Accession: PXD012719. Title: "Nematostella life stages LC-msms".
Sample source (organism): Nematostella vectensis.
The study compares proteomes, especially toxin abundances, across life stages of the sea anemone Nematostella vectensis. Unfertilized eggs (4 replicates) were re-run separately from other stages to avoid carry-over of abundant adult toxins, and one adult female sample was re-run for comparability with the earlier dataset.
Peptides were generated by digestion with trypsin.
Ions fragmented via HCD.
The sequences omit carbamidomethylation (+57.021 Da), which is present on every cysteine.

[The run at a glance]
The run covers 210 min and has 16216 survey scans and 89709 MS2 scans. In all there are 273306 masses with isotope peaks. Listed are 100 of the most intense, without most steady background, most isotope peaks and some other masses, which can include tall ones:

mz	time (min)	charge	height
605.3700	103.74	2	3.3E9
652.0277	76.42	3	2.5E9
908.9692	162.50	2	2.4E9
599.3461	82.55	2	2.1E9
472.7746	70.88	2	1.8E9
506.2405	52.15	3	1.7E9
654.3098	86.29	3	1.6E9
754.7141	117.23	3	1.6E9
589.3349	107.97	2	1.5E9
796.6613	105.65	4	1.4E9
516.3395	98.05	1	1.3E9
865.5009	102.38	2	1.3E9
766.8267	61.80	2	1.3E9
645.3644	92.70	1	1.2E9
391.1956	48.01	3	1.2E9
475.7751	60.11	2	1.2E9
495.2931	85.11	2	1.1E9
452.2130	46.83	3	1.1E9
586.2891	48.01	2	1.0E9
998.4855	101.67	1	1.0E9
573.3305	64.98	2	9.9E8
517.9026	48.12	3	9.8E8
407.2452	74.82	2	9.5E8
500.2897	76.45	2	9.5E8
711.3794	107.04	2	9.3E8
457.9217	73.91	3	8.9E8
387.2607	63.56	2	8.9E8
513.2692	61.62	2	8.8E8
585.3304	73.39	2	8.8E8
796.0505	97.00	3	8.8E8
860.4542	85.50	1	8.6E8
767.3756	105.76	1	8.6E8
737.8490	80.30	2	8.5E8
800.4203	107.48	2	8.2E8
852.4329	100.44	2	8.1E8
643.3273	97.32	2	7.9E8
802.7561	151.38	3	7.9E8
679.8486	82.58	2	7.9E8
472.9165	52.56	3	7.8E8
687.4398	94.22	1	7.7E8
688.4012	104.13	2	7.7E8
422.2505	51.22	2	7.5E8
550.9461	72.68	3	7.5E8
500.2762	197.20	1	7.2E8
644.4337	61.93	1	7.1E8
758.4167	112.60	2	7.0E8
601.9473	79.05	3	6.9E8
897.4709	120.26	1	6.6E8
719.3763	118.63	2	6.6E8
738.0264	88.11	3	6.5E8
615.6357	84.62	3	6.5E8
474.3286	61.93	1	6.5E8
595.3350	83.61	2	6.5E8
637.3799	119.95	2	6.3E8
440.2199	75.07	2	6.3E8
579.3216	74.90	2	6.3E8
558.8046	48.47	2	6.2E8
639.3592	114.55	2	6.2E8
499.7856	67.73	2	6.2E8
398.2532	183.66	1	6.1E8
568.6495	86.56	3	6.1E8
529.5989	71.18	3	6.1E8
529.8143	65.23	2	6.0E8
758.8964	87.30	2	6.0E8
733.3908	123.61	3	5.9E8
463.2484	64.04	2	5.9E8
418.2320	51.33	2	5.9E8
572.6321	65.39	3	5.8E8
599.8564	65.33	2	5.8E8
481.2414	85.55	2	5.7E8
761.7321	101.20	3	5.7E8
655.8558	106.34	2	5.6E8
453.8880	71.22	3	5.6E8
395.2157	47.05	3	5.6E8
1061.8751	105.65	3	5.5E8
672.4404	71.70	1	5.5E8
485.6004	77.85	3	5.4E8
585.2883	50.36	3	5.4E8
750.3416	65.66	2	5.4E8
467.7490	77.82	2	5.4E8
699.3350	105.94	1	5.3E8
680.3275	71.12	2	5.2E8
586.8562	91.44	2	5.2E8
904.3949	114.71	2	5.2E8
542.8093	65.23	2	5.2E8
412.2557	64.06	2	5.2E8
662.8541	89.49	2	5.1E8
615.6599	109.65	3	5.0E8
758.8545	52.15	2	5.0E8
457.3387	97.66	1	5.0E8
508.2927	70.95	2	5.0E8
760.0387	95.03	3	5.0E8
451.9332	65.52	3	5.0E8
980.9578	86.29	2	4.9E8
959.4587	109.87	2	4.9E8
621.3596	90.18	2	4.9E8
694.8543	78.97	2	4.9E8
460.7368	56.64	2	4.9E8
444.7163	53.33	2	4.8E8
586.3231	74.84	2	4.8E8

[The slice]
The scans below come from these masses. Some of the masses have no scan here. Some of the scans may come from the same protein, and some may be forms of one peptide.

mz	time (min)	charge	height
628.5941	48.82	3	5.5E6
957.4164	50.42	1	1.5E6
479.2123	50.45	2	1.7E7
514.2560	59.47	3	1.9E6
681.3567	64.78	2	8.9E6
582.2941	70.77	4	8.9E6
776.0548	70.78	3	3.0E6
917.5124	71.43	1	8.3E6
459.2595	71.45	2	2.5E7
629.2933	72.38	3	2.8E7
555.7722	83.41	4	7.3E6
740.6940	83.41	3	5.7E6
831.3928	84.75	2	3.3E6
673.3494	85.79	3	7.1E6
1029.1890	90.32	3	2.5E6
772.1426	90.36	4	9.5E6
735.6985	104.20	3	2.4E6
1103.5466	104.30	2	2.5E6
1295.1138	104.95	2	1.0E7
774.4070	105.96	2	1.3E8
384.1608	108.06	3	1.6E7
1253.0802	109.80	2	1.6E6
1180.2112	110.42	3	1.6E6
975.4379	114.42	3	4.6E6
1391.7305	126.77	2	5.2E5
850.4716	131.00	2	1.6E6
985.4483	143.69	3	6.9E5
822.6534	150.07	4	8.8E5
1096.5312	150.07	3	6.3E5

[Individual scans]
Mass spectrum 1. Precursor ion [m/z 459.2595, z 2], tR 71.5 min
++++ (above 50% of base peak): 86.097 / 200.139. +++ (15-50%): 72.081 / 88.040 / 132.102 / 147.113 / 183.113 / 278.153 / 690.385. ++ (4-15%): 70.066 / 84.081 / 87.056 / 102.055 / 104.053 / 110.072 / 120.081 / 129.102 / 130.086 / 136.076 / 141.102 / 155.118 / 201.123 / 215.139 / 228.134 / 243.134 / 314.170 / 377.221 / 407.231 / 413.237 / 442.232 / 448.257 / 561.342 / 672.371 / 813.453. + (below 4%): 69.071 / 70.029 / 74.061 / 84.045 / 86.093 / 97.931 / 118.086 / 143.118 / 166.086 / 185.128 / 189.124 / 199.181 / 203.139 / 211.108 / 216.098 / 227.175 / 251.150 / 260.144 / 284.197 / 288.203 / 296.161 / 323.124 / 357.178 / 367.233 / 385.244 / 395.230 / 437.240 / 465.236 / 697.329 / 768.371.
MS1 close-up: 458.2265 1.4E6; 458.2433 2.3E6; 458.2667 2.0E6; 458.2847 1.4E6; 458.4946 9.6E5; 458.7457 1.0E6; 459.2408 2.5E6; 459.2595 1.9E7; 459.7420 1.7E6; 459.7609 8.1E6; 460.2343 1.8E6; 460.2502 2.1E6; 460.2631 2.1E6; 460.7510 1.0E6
What each peak is: 147.113 y1 +K | 278.153 y2 +M | 377.221 y3 +V | 448.257 y4 +A | 561.342 y5 +L | 690.385 y6 +E | 228.134 b2 +NI | 357.178 b3 +E | 129.102 y1-H2O | 130.086 y1-NH3 | 260.144 y2-H2O | 672.371 y6-H2O | 211.108 b2-NH3 | 87.056 a1 | 200.139 a2 | 185.128 internal LA | 215.139 internal IE-CO | 243.134 internal IE | 284.197 internal LAV | 296.161 internal ELA-H2O | 314.170 internal ELA | 413.237 internal ELAV | 72.081 imm V | 84.045 imm E-H2O | 84.081 imm K-NH3 | 86.097 imm L/I | 102.055 imm E | 104.053 imm M
Proposed peptide: NIELAVMK (firm, 99%)
Source protein: Proteasome subunit alpha type (NEMVEDRAFT_v1g179894, A7RMQ8)

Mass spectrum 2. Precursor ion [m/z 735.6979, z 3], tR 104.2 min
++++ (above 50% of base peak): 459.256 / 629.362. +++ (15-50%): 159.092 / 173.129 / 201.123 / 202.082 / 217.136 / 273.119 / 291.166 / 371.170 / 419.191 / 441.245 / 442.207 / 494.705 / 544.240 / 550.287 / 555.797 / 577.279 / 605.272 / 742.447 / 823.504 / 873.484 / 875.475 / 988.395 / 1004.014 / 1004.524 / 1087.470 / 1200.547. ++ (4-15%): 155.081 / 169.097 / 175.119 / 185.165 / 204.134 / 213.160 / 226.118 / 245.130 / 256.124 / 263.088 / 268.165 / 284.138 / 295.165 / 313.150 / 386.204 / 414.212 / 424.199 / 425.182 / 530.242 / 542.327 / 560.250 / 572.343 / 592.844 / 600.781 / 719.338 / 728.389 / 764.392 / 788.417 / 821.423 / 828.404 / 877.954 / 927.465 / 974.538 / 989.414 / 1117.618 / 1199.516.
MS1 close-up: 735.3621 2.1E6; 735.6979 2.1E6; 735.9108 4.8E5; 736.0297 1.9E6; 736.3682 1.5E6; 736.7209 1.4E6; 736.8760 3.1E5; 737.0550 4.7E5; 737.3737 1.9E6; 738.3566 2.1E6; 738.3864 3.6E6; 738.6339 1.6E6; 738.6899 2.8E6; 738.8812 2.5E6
What each peak is: 204.134 y2 +GK | 291.166 y3 +S | 459.256 y5 +PA | 572.343 y6 +L | 629.362 y7 +G | 742.447 y8 +I | 873.484 y9 +M | 1004.524 y10 +M | 1117.618 y11 +I | 155.081 b2 +GP | 226.118 b3 +A | 313.150 b4 +S | 441.245 b5 +K | 988.395 b9 | 494.705 b9^2+ | 1087.470 b10 +V | 544.240 b10^2+ | 1200.547 b11 +I | 600.781 b11^2+ | 169.097 internal PA | 185.165 internal VI-CO | 213.160 internal VI | 217.136 internal IM-CO | 245.130 internal IM | 263.088 internal MM | 268.165 internal GLP
Proposed peptide: GPASKEECEVIMMIGLPASGK isolated at M+1 (firm, 99%)
Source protein: B30.2/SPRY domain-containing protein (NEMVEDRAFT_v1g130825, A7ST89)

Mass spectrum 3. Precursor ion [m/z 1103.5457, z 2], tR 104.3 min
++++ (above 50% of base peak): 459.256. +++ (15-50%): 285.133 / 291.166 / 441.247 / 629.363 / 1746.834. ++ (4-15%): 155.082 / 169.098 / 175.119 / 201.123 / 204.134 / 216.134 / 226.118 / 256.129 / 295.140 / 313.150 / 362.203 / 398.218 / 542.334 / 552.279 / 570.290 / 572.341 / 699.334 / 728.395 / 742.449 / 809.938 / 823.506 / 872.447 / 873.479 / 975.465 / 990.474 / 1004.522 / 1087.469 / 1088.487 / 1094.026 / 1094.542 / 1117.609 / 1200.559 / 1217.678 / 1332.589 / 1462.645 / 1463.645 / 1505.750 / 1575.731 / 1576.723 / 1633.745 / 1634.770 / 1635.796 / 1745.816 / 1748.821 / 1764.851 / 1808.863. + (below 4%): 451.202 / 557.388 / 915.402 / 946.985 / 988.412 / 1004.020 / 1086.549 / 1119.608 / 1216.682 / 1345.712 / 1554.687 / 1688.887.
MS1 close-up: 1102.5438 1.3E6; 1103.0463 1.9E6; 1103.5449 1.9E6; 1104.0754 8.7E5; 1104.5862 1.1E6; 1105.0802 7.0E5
What each peak is: 204.134 y2 +GK | 291.166 y3 +S | 362.203 y4 +A | 459.256 y5 +P | 572.341 y6 +L | 629.363 y7 +G | 742.449 y8 +I | 873.479 y9 +M | 1004.522 y10 +M | 1117.609 y11 +I | 1216.682 y12 +V | 1345.712 y13 +E | 1505.750 y14 +C | 155.082 b2 +GP | 226.118 b3 +A | 313.150 b4 +S | 441.247 b5 +K | 570.290 b6 +E | 699.334 b7 +E | 988.412 b9 +CE | 1087.469 b10 +V | 1200.559 b11 +I | 1462.645 b13 +MM | 1575.731 b14 +I | 1745.816 b16 +GL | 1746.834 y16-NH3 | 295.140 b4-H2O | 552.279 b6-H2O | 1094.026 parent-NH3^2+ | 169.098 internal PA | 216.134 internal SK | 256.129 internal PAS | 1217.678 y12 13C | 1463.645 b13 13C | 1576.723 b14 13C
Proposed peptide: GPASKEECEVIMMIGLPASGK isolated at M+2 (firm, 99%)
Source protein: B30.2/SPRY domain-containing protein (NEMVEDRAFT_v1g130825, A7ST89)

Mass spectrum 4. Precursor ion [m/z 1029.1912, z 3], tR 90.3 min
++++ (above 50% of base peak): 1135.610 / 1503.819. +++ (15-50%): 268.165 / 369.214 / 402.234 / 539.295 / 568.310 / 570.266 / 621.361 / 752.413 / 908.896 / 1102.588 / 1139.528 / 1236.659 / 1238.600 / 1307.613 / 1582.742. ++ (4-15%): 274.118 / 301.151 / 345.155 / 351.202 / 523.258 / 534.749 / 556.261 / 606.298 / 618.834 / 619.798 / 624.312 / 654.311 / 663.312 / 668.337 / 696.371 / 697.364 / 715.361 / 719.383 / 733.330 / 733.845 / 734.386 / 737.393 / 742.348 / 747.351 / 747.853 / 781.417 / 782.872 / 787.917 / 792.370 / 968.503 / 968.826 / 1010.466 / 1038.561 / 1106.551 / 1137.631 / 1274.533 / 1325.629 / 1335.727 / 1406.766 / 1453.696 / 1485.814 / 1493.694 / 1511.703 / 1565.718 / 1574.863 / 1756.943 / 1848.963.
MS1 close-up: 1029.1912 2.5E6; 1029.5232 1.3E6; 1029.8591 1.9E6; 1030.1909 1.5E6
What each peak is: 402.234 y4 | 539.295 y5 +H | 668.337 y6 +E | 781.417 y7 +L | 1038.561 y10 +GSI | 1135.610 y11 +P | 568.310 y11^2+ | 1236.659 y12 +T | 618.834 y12^2+ | 1335.727 y13 +V | 1406.766 y14 +A | 1503.819 y15 +P | 752.413 y15^2+ | 1574.863 y16 +A | 523.258 b5 | 624.312 b6 +T | 737.393 b7 +I | 534.749 b10^2+ +GCN | 1139.528 b11 +A | 570.266 b11^2+ | 1238.600 b12 +V | 619.798 b12^2+ | 1325.629 b13 +S | 663.312 b13^2+ | 1511.703 b14 +W | 1582.742 b15 +A | 1485.814 y15-H2O | 606.298 b6-H2O | 719.383 b7-H2O | 1307.613 b13-H2O | 654.311 b13-H2O^2+ | 1493.694 b14-H2O | 747.351 b14-H2O^2+ | 747.853 b14-NH3^2+ | 1565.718 b15-NH3 | 782.872 b15-H2O^2+ | 268.165 internal PAV | 274.118 internal SW | 345.155 internal SWA | 369.214 internal PAVT
Proposed peptide: ISNAHTIGCNAVSWAPAVTPGSILEHPASK (firm, 99%)
Source protein: Protein SEC13 homolog (NEMVEDRAFT_v1g243846, A7S9W6)

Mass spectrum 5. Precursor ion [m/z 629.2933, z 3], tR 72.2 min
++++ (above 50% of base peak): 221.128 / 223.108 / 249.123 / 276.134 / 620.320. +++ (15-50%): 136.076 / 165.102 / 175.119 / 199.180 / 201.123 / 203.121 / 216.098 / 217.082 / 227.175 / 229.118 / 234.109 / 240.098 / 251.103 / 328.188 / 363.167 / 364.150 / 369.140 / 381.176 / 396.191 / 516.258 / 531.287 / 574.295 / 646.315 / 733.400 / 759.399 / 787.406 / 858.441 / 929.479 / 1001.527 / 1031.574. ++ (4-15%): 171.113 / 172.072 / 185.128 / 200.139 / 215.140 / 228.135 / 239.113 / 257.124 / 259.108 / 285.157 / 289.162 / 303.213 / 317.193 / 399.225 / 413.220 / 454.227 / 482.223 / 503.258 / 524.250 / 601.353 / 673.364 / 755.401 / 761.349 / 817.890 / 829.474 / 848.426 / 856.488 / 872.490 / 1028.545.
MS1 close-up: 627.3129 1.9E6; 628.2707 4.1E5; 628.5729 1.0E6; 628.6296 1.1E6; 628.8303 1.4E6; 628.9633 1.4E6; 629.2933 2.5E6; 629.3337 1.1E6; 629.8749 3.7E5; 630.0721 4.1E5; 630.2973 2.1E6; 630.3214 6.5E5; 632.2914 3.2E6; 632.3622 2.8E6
What each peak is: 175.119 y1 +R | 303.213 y2 +K | 733.400 y6 | 848.426 y7 +D | 761.349 y13^2+ | 817.890 y14^2+ +L | 251.103 b2 +SY | 223.108 a2 | 136.076 imm Y
Proposed peptide: SYLN(deam)GQNMQDPFGEKR isolated at M+1 (tentative, 40%); else SYLNGQN(deam)MQDPFGEKR isolated at M+1 (speculative, 10%)
Source protein: Ubiquitin-conjugating enzyme E2 Z (NEMVEDRAFT_v1g158438, A7RGR4), if the peptide is right

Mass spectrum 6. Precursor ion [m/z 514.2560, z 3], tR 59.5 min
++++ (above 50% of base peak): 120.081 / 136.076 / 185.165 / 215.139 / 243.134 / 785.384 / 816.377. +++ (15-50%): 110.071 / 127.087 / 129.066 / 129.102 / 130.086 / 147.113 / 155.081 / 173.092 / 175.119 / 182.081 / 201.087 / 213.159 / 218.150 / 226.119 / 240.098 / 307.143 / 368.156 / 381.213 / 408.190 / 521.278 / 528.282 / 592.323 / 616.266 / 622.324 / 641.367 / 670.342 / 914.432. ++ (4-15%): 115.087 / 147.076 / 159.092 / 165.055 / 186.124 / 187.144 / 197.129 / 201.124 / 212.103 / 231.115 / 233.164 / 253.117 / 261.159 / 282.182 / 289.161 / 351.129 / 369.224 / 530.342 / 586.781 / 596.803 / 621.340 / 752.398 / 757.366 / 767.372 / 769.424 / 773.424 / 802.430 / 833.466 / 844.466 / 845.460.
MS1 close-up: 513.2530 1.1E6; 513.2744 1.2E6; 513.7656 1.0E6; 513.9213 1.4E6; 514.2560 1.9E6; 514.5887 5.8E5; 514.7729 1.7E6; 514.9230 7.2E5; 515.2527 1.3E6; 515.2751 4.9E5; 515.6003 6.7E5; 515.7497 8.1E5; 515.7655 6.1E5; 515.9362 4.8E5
What each peak is: 147.113 y1 +K | 592.323 y5 | 833.466 y7 +QI | 596.803 y10^2+ +TEE | 670.342 y11^2+ +F | 201.087 b2 +AE | 129.102 y1-H2O | 130.086 y1-NH3 | 173.092 a2 | 120.081 imm F
Proposed peptide: AEFTEEQISAMRK isolated at M+1 (fair, 80%)
Source protein: Calponin-homology (CH) domain-containing protein (NEMVEDRAFT_v1g136666, A7SXE6), if the peptide is right

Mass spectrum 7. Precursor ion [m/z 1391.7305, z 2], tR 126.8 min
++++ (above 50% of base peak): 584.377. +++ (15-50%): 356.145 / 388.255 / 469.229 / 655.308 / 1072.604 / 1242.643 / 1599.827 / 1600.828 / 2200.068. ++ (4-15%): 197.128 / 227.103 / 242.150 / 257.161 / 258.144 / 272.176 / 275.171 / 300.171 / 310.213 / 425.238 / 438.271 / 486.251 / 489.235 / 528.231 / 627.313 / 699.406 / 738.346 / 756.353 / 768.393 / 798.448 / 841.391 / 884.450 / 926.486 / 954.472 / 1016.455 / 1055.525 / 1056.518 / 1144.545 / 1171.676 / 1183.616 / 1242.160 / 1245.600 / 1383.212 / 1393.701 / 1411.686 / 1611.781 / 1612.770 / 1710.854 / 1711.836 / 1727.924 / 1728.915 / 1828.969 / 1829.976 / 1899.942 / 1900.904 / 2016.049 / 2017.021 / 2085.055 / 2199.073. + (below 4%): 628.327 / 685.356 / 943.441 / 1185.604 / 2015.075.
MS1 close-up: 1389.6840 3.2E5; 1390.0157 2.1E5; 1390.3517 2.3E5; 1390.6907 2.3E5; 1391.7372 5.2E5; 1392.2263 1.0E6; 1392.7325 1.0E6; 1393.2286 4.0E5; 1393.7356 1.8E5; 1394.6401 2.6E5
What each peak is: 275.171 y2 +QK | 388.255 y3 +I | 584.377 y5 +PV | 699.406 y6 +D | 1072.604 y9 +PYL | 1171.676 y10 +V | 1599.827 y14 | 1727.924 y15 +K | 1828.969 y16 +T | 2015.075 y17 +W | 300.171 b2 +WL | 655.308 b5 +PEE | 768.393 b6 +L | 954.472 b7 +W | 1055.525 b8 +T | 1183.616 b9 +K | 1611.781 b13 | 1710.854 b14 +V | 2199.073 b18 | 257.161 y2-H2O | 258.144 y2-NH3 | 272.176 a2 | 627.313 a5 | 1383.212 parent-NH3^2+ | 197.128 internal VP | 227.103 internal PE | 242.150 internal IQ | 310.213 internal PVI | 356.145 internal PEE | 425.238 internal LDPV | 438.271 internal PVIQ | 469.229 internal LPEE | 489.235 internal PYLD | 528.231 internal PSEDV | 685.356 internal PYLDPV | 756.353 internal PEELWT | 1600.828 y14 13C | 1728.915 y15 13C | 1829.976 y16 13C
Proposed peptide: WLPEELWTKPSEDVPYLDPVIQK (good, 90%)
Source protein: Cytochrome b-c1 complex subunit 7 (NEMVEDRAFT_v1g170417, A7SGK8)

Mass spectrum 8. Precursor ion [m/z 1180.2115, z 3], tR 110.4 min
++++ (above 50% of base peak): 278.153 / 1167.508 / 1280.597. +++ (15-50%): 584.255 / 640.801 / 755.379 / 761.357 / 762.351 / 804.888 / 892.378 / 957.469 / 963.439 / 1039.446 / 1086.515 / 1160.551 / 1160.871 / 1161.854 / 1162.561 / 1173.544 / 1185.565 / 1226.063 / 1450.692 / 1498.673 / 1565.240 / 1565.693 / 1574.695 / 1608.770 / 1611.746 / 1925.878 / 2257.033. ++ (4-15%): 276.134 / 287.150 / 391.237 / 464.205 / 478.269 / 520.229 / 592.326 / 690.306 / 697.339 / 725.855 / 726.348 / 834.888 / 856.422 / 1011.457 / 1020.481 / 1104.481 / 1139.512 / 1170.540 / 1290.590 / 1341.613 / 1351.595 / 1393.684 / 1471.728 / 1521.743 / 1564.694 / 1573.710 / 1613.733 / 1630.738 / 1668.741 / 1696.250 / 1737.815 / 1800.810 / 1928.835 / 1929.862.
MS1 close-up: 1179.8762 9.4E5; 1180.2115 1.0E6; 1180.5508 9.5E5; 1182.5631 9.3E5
What each peak is: 278.153 y2 +MK | 391.237 y3 +I | 478.269 y4 +S | 755.379 y6 +YN | 856.422 y7 +T | 957.469 y8 +T | 1086.515 y9 +E | 1393.684 y12 +GIH | 697.339 y12^2+ | 464.205 b3 +FRC | 690.306 b5 +PE | 892.378 b7 +AM | 1039.446 b8 +F | 520.229 b8^2+ | 1167.508 b9 +Q | 584.255 b9^2+ | 1574.695 b27^2+ | 287.150 b2-NH3 | 1565.693 b27-H2O^2+ | 1011.457 a8 | 1139.512 a9
Proposed peptide: FRCPEAMFQRSFLGMESAGIHETTYNSIMK (tentative, 40%)

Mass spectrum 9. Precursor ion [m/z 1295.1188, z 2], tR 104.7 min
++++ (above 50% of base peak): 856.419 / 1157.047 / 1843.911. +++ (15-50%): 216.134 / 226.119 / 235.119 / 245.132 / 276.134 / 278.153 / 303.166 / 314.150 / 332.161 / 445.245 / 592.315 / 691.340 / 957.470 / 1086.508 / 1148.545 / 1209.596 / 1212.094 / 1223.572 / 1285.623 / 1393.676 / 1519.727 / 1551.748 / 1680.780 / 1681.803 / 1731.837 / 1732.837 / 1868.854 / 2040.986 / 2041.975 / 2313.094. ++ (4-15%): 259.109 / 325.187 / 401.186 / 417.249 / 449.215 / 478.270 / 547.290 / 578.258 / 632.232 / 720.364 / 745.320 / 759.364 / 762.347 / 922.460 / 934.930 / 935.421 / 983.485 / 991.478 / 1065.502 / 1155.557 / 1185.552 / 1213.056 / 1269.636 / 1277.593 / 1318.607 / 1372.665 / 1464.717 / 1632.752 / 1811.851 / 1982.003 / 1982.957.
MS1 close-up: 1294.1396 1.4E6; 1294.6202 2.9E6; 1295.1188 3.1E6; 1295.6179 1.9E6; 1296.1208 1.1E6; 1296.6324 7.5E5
What each peak is: 1209.596 y10 | 1372.665 y11 +Y | 1519.727 y12 +F | 1843.911 y15 +PQV | 922.460 y15^2+ | 632.232 b6 | 745.320 b7 +L | 1213.056 b21-NH3^2+ | 1285.623 parent-H2O^2+
Proposed peptide: ACDEVGLPQVFYPETTDIYDKK isolated at M+1 (good, 90%)
Source protein: Calponin-homology (CH) domain-containing protein (NEMVEDRAFT_v1g136666, A7SXE6)

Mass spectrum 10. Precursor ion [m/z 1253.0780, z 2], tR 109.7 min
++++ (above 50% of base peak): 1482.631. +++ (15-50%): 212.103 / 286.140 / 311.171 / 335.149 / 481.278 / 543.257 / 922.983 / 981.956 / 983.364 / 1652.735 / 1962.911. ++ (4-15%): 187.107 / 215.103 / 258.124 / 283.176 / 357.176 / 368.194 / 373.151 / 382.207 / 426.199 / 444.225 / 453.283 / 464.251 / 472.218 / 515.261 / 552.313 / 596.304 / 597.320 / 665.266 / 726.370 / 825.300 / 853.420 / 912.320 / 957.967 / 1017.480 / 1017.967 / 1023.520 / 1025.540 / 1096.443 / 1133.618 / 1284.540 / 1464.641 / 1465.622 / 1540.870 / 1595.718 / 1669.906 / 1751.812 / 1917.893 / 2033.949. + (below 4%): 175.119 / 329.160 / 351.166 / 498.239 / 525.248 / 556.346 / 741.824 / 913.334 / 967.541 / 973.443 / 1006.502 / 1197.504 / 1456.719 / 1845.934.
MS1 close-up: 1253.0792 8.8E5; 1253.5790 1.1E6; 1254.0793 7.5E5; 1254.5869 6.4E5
What each peak is: 175.119 y1 +R | 335.149 y2 +C | 665.266 y5 +SQD | 825.300 y6 +C | 912.320 y7 +S | 983.364 y8 +A | 1096.443 y9 +I | 1197.504 y10 +T | 1284.540 y11 +S | 1482.631 y13 +PT | 741.824 y13^2+ | 1595.718 y14 +L | 1652.735 y15 +G | 1751.812 y16 +V | 1962.911 y18 +PN | 981.956 y18^2+ | 2033.949 y19 +A | 1017.480 y19^2+ | 215.103 b2 +DV | 286.140 b3 +A | 472.218 b4 +W | 543.257 b5 +A | 853.420 b8 +PNV | 1023.520 b10 +GL | 1464.641 y13-H2O | 1465.622 y13-NH3 | 973.443 y18-NH3^2+ | 525.248 b5-H2O | 1006.502 b10-NH3 | 187.107 a2 | 444.225 a4 | 515.261 a5 | 212.103 internal PN | 258.124 internal AW | 311.171 internal PNV | 329.160 internal AWA | 368.194 internal PNVG | 382.207 internal APNV | 481.278 internal PNVGL
Proposed peptide: DVAWAPNVGLPTSTIASCSQDCR (firm, 99%)
Source protein: Protein SEC13 homolog (NEMVEDRAFT_v1g243846, A7S9W6)

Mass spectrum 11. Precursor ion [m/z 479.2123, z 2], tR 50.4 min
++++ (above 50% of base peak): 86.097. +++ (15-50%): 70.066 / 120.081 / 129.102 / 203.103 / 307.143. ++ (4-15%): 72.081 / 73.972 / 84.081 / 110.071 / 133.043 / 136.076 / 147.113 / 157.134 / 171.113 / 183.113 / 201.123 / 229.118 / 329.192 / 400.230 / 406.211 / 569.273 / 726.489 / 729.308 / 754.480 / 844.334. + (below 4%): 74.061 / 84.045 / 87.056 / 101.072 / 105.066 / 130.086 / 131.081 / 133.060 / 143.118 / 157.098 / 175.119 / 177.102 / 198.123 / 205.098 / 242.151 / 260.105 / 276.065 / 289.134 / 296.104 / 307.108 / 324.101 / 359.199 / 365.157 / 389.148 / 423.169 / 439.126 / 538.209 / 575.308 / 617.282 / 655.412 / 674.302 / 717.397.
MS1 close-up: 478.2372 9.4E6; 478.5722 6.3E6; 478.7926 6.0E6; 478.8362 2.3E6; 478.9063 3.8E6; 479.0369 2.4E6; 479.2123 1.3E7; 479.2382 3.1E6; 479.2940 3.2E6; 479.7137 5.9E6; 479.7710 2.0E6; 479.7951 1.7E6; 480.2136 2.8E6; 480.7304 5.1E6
What each peak is: 147.113 y1 +K | 307.143 y2 +C | 406.211 y3 +V | 569.273 y4 +Y | 729.308 y5 +C | 365.157 y5^2+ | 844.334 y6 +D | 229.118 b2 +LD | 389.148 b3 +C | 129.102 y1-H2O | 130.086 y1-NH3 | 289.134 y2-H2O | 201.123 a2 | 260.105 internal VC | 276.065 internal DC | 296.104 internal CY-CO | 324.101 internal CY | 423.169 internal CYV | 439.126 internal DCY | 72.081 imm V | 84.081 imm K-NH3 | 86.097 imm L/I | 133.043 imm C(cam) | 136.076 imm Y
Proposed peptide: LDCYVCK (firm, 99%)
Source protein: Uncharacterized protein (NEMVEDRAFT_v1g212210, A7SH51)

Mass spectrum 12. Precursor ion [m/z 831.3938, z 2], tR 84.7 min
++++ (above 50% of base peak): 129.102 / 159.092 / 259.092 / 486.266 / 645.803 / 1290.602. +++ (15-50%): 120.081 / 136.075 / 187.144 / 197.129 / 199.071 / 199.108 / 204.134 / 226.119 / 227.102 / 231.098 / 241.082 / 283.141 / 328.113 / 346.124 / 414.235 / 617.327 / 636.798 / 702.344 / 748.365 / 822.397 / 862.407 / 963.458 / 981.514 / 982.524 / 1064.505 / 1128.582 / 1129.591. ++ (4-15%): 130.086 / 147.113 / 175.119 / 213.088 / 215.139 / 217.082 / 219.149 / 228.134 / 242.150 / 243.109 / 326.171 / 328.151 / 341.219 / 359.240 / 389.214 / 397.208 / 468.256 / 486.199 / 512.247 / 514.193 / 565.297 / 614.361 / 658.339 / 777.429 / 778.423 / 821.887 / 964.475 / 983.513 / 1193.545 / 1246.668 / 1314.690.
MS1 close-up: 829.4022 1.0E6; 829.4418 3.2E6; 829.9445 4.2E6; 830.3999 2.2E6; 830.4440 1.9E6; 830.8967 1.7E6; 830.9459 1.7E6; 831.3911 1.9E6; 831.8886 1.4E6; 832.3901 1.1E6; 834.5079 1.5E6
What each peak is: 175.119 y1 +R | 359.240 y3 +AL | 617.327 y5 +EE | 748.365 y6 +M | 862.407 y7 +N | 963.458 y8 +T | 1064.505 y9 +T | 1193.545 y10 +E | 1290.602 y11 +P | 645.803 y11^2+ | 702.344 y12^2+ +L | 259.092 b2 +EE | 636.798 y11-H2O^2+ | 241.082 b2-H2O | 231.098 a2 | 328.151 internal PET
Proposed peptide: EELPETTNMEEALR (good, 90%)
Source protein: Calponin-homology (CH) domain-containing protein (NEMVEDRAFT_v1g136666, A7SXE6)

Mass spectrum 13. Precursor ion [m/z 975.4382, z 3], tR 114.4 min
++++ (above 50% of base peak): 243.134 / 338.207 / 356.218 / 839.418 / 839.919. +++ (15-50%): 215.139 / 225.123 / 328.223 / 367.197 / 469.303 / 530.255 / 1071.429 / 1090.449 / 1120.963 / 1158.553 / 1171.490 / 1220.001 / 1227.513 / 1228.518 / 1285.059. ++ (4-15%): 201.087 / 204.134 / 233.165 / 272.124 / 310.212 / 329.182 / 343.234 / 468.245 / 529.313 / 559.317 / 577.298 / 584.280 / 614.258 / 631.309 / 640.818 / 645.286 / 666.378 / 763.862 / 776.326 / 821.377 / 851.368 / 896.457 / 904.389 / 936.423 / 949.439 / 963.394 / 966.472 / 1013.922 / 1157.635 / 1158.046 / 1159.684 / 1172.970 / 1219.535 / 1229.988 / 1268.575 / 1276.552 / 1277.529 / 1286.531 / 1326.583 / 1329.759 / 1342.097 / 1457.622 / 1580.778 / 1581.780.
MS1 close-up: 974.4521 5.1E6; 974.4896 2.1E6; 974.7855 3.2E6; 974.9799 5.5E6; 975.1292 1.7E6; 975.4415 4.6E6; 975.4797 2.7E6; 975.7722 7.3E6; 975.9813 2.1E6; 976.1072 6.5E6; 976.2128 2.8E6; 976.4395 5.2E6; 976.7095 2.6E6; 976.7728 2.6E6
What each peak is: 204.134 y2 +GK | 367.197 y3 +Y | 530.255 y4 +Y | 645.286 y5 +D | 776.326 y6 +M | 904.389 y7 +Q | 1090.449 y9 +DA | 1227.513 y10 +H | 614.258 y10^2+ | 1326.583 y11 +V | 1457.622 y12 +M | 963.394 y16^2+ | 1013.922 y17^2+ +T | 1071.429 y18^2+ +D | 1120.963 y19^2+ +V | 1171.490 y20^2+ +T | 1228.518 y21^2+ +N | 1285.059 y22^2+ +L | 243.134 b2 +(ac)-VT | 356.218 b3 +I | 469.303 b4 +L | 1220.001 y21-NH3^2+ | 1276.552 y22-NH3^2+ | 225.123 b2-H2O | 338.207 b3-H2O | 666.378 b6-H2O | 215.139 a2 | 328.223 a3 | 329.182 internal LNT
Proposed peptide: (ac)-VTILNTVDTSHEDMVHDAQMDYYGK (firm, 99%)
Source protein: Protein SEC13 homolog (NEMVEDRAFT_v1g243846, A7S9W6)

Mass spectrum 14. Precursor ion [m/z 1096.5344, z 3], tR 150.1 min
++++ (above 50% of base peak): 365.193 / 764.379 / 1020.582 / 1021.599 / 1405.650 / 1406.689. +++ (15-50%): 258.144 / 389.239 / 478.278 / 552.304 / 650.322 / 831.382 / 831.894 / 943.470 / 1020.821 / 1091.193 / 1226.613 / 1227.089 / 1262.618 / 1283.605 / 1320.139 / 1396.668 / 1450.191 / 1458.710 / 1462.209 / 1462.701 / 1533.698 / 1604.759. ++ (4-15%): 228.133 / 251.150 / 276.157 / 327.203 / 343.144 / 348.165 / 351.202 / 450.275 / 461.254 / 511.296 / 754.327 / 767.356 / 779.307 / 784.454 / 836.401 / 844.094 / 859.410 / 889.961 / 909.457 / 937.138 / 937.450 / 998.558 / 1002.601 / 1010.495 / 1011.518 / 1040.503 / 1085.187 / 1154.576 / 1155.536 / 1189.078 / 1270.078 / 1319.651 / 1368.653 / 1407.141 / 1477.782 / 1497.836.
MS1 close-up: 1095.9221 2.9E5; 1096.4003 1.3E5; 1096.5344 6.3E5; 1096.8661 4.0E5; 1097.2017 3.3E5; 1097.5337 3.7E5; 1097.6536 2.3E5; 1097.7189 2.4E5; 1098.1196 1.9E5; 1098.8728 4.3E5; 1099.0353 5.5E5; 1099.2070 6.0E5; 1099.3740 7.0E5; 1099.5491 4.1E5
What each peak is: 276.157 y2 +EK | 389.239 y3 +L | 552.304 y4 +Y | 764.379 y6 +PD | 1040.503 y8 +EF | 1155.536 y9 +D | 1283.605 y10 +Q | 1396.668 y11 +L | 1533.698 y12 +H | 767.356 y12^2+ | 1604.759 y13 +A | 859.410 y14^2+ +I | 1226.613 y21^2+ | 1319.651 y22^2+ +W | 1405.650 y24^2+ +GD | 1462.209 y25^2+ +I | 1020.821 y26^3+ +H | 228.133 b2 +LN | 365.193 b3 +H | 478.278 b4 +I | 650.322 b6 +GD | 836.401 b7 +W | 1189.078 b21^2+ | 1262.618 b22^2+ +F | 1368.653 b24^2+ +PD | 1450.191 b25^2+ +Y | 258.144 y2-H2O | 348.165 b3-NH3 | 461.254 b4-NH3 | 937.450 b17-H2O^2+ | 251.150 internal HI | 1462.701 y25^2+ 13C
Proposed peptide: LNHIGDWGTQFGMLIAHLQDEFPDYLEK (firm, 99%)
Source protein: Arginine--tRNA ligase, cytoplasmic (NEMVEDRAFT_v1g229489, A7S644)

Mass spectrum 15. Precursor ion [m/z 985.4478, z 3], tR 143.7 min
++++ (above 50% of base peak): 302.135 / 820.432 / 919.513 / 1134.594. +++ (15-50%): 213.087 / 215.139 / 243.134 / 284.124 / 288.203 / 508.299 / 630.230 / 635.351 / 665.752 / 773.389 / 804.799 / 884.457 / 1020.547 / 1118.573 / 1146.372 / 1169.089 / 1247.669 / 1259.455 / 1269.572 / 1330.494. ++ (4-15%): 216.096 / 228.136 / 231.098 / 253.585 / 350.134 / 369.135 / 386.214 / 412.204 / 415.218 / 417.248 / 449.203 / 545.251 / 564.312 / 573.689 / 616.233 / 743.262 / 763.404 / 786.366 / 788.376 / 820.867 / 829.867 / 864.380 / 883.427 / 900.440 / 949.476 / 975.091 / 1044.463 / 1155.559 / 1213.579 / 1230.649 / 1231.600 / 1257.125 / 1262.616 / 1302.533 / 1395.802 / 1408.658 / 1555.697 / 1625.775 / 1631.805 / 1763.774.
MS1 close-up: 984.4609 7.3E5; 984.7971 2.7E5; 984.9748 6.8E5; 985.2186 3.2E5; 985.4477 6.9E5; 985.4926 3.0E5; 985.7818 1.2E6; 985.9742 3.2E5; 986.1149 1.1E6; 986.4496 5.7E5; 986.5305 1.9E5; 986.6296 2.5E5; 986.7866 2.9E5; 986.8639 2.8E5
What each peak is: 288.203 y2 +IR | 417.248 y3 +E | 564.312 y4 +F | 635.351 y5 +A | 763.404 y6 +Q | 820.432 y7 +G | 919.513 y8 +V | 1020.547 y9 +T | 1134.594 y10 +N | 1247.669 y11 +I | 369.135 b3 +ACH | 743.262 b6 +VCD | 1146.372 b10 | 573.689 b10^2+ | 1259.455 b11 +L | 630.230 b11^2+ | 1330.494 b12 +A | 665.752 b12^2+ | 804.799 b14^2+ +YD | 1230.649 y11-NH3 | 1155.559 y21-NH3^2+ | 215.139 internal EL-CO | 216.096 internal NT | 228.136 internal IN | 243.134 internal EL | 350.134 internal AYD | 449.203 internal AYDV
Proposed peptide: ACHVCDCGGELAYDVINTVGQAFEIR (firm, 99%)
Source protein: Uncharacterized protein (NEMVEDRAFT_v1g90669, A7RR81)

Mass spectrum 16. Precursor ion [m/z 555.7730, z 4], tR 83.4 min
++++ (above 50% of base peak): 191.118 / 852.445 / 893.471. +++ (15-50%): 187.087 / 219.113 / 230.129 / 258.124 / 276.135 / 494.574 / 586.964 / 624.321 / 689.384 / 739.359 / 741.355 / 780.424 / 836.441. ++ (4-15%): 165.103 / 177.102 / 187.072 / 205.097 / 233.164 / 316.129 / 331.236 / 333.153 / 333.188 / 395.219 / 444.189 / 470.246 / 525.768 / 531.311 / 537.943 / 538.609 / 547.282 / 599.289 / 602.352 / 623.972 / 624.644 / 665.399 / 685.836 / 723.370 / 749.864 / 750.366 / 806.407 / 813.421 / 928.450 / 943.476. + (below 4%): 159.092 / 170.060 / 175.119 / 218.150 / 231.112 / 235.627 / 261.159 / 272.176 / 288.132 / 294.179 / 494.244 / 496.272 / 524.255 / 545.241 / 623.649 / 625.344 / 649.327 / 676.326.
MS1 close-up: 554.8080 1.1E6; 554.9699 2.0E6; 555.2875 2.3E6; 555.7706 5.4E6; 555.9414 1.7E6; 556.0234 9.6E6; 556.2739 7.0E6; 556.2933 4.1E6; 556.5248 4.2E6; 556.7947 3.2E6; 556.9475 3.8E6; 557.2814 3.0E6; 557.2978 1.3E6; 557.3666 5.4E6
What each peak is: 175.119 y1 +R | 333.188 y3 +GT | 470.246 y4 +H | 235.627 y4^2+ | 599.289 y5 +E | 813.421 y7 +TL | 928.450 y8 +D | 685.836 y12^2+ | 749.864 y13^2+ +Q | 806.407 y14^2+ +I | 537.943 y14^3+ | 586.964 y15^3+ +F | 187.072 b2 +EG | 741.355 y13-NH3^2+ | 316.129 b3-H2O | 444.189 b4-H2O | 750.366 y13^2+ 13C
Proposed peptide: EGFQFIQNAEKDTLEHGTR (firm, 99%)
Source protein: B30.2/SPRY domain-containing protein (NEMVEDRAFT_v1g130825, A7ST89)

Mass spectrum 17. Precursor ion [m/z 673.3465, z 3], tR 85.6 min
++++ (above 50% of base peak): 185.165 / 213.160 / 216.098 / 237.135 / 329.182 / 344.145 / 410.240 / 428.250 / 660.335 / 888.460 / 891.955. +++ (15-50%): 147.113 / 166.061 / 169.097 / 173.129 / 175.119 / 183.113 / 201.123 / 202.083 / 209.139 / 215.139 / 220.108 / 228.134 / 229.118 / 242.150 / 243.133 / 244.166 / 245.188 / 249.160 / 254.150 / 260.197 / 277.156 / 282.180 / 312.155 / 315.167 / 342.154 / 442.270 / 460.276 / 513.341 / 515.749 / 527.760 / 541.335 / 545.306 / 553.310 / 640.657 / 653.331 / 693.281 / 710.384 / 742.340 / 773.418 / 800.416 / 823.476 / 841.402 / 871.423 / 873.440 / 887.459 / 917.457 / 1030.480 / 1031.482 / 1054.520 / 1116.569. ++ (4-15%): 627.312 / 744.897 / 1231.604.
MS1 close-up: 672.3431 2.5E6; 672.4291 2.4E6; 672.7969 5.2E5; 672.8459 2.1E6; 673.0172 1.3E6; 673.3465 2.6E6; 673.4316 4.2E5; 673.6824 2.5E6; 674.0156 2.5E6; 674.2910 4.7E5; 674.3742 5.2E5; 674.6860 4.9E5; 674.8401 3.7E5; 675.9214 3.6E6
What each peak is: 147.113 y1 +K | 244.166 y2 +P | 710.384 y6 | 823.476 y7 +I | 744.897 y13^2+ | 873.440 y15^2+ +EQ | 800.416 y14-NH3^2+ | 254.150 b3-H2O
Proposed peptide: ASLEQAIHNTEISLEHPK isolated at M+1 (tentative, 50%); else ASLEQAIHN(deam)TEISLEHPK (speculative, 15%); else ASLEQ(deam)AIHNTEISLEHPK (speculative, 5%)
Either deamidation, or the instrument picked a heavier isotope.
Source protein: Arginine--tRNA ligase, cytoplasmic (NEMVEDRAFT_v1g229489, A7S644), if the peptide is right

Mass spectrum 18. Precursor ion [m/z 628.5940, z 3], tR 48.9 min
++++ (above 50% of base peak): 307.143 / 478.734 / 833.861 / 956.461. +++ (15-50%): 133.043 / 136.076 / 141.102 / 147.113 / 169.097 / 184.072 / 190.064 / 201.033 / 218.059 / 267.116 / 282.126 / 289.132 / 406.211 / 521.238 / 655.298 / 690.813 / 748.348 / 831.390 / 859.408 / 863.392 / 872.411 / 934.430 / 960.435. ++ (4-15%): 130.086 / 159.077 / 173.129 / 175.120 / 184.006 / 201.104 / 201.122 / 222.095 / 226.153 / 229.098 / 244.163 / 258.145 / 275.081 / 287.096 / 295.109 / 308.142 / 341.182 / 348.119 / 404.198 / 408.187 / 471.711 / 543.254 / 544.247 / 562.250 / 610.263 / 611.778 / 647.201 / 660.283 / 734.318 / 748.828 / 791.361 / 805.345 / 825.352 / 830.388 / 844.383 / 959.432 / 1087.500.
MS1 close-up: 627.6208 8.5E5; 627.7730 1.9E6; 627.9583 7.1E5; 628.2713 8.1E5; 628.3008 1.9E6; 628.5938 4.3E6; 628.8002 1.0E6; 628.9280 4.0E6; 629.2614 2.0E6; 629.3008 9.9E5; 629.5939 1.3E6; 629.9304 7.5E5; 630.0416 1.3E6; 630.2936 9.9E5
What each peak is: 147.113 y1 +K | 307.143 y2 +C | 406.211 y3 +V | 521.238 y4 +D | 863.392 y7 +DNI | 934.430 y8 +A | 611.778 y10^2+ +CK | 655.298 y11^2+ +S | 690.813 y12^2+ +A | 805.345 y14^2+ +ND | 833.861 y15^2+ +G | 218.059 b2 +GC | 275.081 b3 +G | 130.086 y1-NH3 | 289.132 y2-H2O | 825.352 y15-NH3^2+ | 190.064 a2 | 287.096 internal GND | 133.043 imm C(cam)
Proposed peptide: GCGNDASCKADNIDVCK (firm, 99%)
Source protein: Uncharacterized protein (NEMVEDRAFT_v1g212210, A7SH51)

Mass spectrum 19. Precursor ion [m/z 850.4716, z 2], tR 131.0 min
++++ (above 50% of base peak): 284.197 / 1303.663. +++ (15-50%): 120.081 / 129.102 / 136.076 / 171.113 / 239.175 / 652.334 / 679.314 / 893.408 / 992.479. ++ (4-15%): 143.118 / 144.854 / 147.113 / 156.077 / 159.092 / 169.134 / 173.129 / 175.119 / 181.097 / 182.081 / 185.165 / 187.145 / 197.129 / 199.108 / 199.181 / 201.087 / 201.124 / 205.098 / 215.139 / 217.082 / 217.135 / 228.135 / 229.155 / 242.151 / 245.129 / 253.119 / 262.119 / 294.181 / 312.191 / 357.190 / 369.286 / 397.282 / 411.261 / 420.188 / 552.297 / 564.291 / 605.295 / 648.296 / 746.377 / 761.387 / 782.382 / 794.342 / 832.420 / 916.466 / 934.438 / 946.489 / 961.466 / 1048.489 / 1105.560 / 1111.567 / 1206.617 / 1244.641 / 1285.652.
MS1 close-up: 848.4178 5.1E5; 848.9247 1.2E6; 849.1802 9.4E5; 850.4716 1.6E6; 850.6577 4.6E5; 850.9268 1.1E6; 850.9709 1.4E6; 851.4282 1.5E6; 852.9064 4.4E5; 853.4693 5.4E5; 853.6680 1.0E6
What each peak is: 175.119 y1 +R | 564.291 y5 | 679.314 y6 +D | 794.342 y7 +D | 893.408 y8 +V | 992.479 y9 +V | 1105.560 y10 +I | 1206.617 y11 +T | 1303.663 y12 +P | 652.334 y12^2+ | 171.113 b2 +GL | 284.197 b3 +L | 397.282 b4 +L | 1285.652 y12-H2O | 143.118 a2 | 369.286 a4 | 181.097 internal PT-H2O | 187.145 internal TI-CO | 197.129 internal TI-H2O | 199.108 internal PT | 205.098 internal FG | 215.139 internal TI | 262.119 internal FGG | 294.181 internal LPT-H2O | 312.191 internal LPT | 411.261 internal PTIV | 120.081 imm F
Proposed peptide: GLLLPTIVVDDFGGQR (firm, 99%)
Source protein: Poly [ADP-ribose] polymerase (NEMVEDRAFT_v1g88877, A7RPC2)

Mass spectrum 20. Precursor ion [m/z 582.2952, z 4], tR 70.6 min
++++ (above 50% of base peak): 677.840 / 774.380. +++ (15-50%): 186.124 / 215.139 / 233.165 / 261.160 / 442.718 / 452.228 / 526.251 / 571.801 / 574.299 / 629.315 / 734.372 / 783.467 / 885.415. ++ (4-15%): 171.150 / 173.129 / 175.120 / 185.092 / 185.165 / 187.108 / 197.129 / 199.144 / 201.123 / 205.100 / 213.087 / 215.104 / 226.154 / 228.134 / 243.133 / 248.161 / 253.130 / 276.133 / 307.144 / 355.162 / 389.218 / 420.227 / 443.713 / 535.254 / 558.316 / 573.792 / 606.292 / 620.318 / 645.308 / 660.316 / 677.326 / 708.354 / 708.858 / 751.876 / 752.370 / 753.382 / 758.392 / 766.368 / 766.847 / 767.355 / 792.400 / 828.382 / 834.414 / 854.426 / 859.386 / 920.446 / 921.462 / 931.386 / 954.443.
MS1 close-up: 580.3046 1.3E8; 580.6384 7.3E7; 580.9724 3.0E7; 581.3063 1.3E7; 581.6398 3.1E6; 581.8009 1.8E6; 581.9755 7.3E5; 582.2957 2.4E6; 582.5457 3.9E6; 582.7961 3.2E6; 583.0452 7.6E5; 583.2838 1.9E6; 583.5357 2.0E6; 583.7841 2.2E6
What each peak is: 175.120 y1 +R | 558.316 y4 +HFV | 783.467 y6 +PK | 571.801 y9^2+ +TEE | 629.315 y10^2+ +D | 677.840 y11^2+ +P | 452.228 y11^3+ | 215.139 b2 +LT | 645.308 b6 | 620.318 y10-H2O^2+ | 197.129 b2-H2O
Proposed peptide: LTETAEVDLPDTEEPKHFVR (good, 90%)
Source protein: B30.2/SPRY domain-containing protein (NEMVEDRAFT_v1g130825, A7ST89)

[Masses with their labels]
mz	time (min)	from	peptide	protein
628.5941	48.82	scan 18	GCGNDASCKADNIDVCK	Uncharacterized protein (A7SH51)
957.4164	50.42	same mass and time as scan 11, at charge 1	LDCYVCK	Uncharacterized protein (A7SH51)
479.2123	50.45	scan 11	LDCYVCK	Uncharacterized protein (A7SH51)
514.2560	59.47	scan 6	AEFTEEQISAMRK isolated at M+1 (uncertain)	Calponin-homology (CH) domain-containing protein (A7SXE6), if the peptide is right
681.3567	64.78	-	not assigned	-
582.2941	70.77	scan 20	LTETAEVDLPDTEEPKHFVR	B30.2/SPRY domain-containing protein (A7ST89)
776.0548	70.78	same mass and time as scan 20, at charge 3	LTETAEVDLPDTEEPKHFVR	B30.2/SPRY domain-containing protein (A7ST89)
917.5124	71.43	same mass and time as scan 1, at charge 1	NIELAVMK	Proteasome subunit alpha type (A7RMQ8)
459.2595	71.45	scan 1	NIELAVMK	Proteasome subunit alpha type (A7RMQ8)
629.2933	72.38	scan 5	SYLN(deam)GQNMQDPFGEKR isolated at M+1 (only a guess)	Ubiquitin-conjugating enzyme E2 Z (A7RGR4), if the peptide is right
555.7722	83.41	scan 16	EGFQFIQNAEKDTLEHGTR	B30.2/SPRY domain-containing protein (A7ST89)
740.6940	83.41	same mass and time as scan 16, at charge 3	EGFQFIQNAEKDTLEHGTR	B30.2/SPRY domain-containing protein (A7ST89)
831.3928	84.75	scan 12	EELPETTNMEEALR	Calponin-homology (CH) domain-containing protein (A7SXE6)
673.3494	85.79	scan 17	ASLEQAIHNTEISLEHPK isolated at M+1 (uncertain)	Arginine--tRNA ligase, cytoplasmic (A7S644), if the peptide is right
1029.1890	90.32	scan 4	ISNAHTIGCNAVSWAPAVTPGSILEHPASK	Protein SEC13 homolog (A7S9W6)
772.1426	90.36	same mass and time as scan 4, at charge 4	ISNAHTIGCNAVSWAPAVTPGSILEHPASK	Protein SEC13 homolog (A7S9W6)
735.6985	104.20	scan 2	GPASKEECEVIMMIGLPASGK isolated at M+1	B30.2/SPRY domain-containing protein (A7ST89)
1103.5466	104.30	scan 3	GPASKEECEVIMMIGLPASGK isolated at M+2	B30.2/SPRY domain-containing protein (A7ST89)
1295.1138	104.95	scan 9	ACDEVGLPQVFYPETTDIYDKK isolated at M+1	Calponin-homology (CH) domain-containing protein (A7SXE6)
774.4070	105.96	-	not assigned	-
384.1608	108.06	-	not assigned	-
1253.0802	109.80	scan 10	DVAWAPNVGLPTSTIASCSQDCR	Protein SEC13 homolog (A7S9W6)
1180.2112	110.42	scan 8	FRCPEAMFQRSFLGMESAGIHETTYNSIMK (only a guess)	-
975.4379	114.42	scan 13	(ac)-VTILNTVDTSHEDMVHDAQMDYYGK	Protein SEC13 homolog (A7S9W6)
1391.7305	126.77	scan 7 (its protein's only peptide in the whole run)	WLPEELWTKPSEDVPYLDPVIQK	Cytochrome b-c1 complex subunit 7 (A7SGK8) (rests on one peptide)
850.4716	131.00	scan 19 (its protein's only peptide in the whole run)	GLLLPTIVVDDFGGQR	Poly [ADP-ribose] polymerase (A7RPC2) (rests on one peptide)
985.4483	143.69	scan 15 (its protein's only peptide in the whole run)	ACHVCDCGGELAYDVINTVGQAFEIR	Uncharacterized protein (A7RR81) (rests on one peptide)
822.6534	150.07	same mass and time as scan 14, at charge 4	LNHIGDWGTQFGMLIAHLQDEFPDYLEK	Arginine--tRNA ligase, cytoplasmic (A7S644)
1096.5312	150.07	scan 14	LNHIGDWGTQFGMLIAHLQDEFPDYLEK	Arginine--tRNA ligase, cytoplasmic (A7S644)

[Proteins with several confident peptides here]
- Scans 2, 3, 16 and 20: 3 peptides of B30.2/SPRY domain-containing protein (NEMVEDRAFT_v1g130825, A7ST89). These scans cover residues 63-82 and 192-231 of its 368 residues.
- Scans 4, 10 and 13: 3 peptides of Protein SEC13 homolog (NEMVEDRAFT_v1g243846, A7S9W6). These scans cover residues 2-26, 145-174 and 216-238 of its 312 residues.
- Scans 9 and 12: 2 peptides of Calponin-homology (CH) domain-containing protein (NEMVEDRAFT_v1g136666, A7SXE6). These scans cover residues 37-50 and 99-120 of its 376 residues. Scan 6 may belong here too.
- Scans 11 and 18: 2 peptides of Uncharacterized protein (NEMVEDRAFT_v1g212210, A7SH51). These scans cover residues 3-9 and 54-70 of its 110 residues.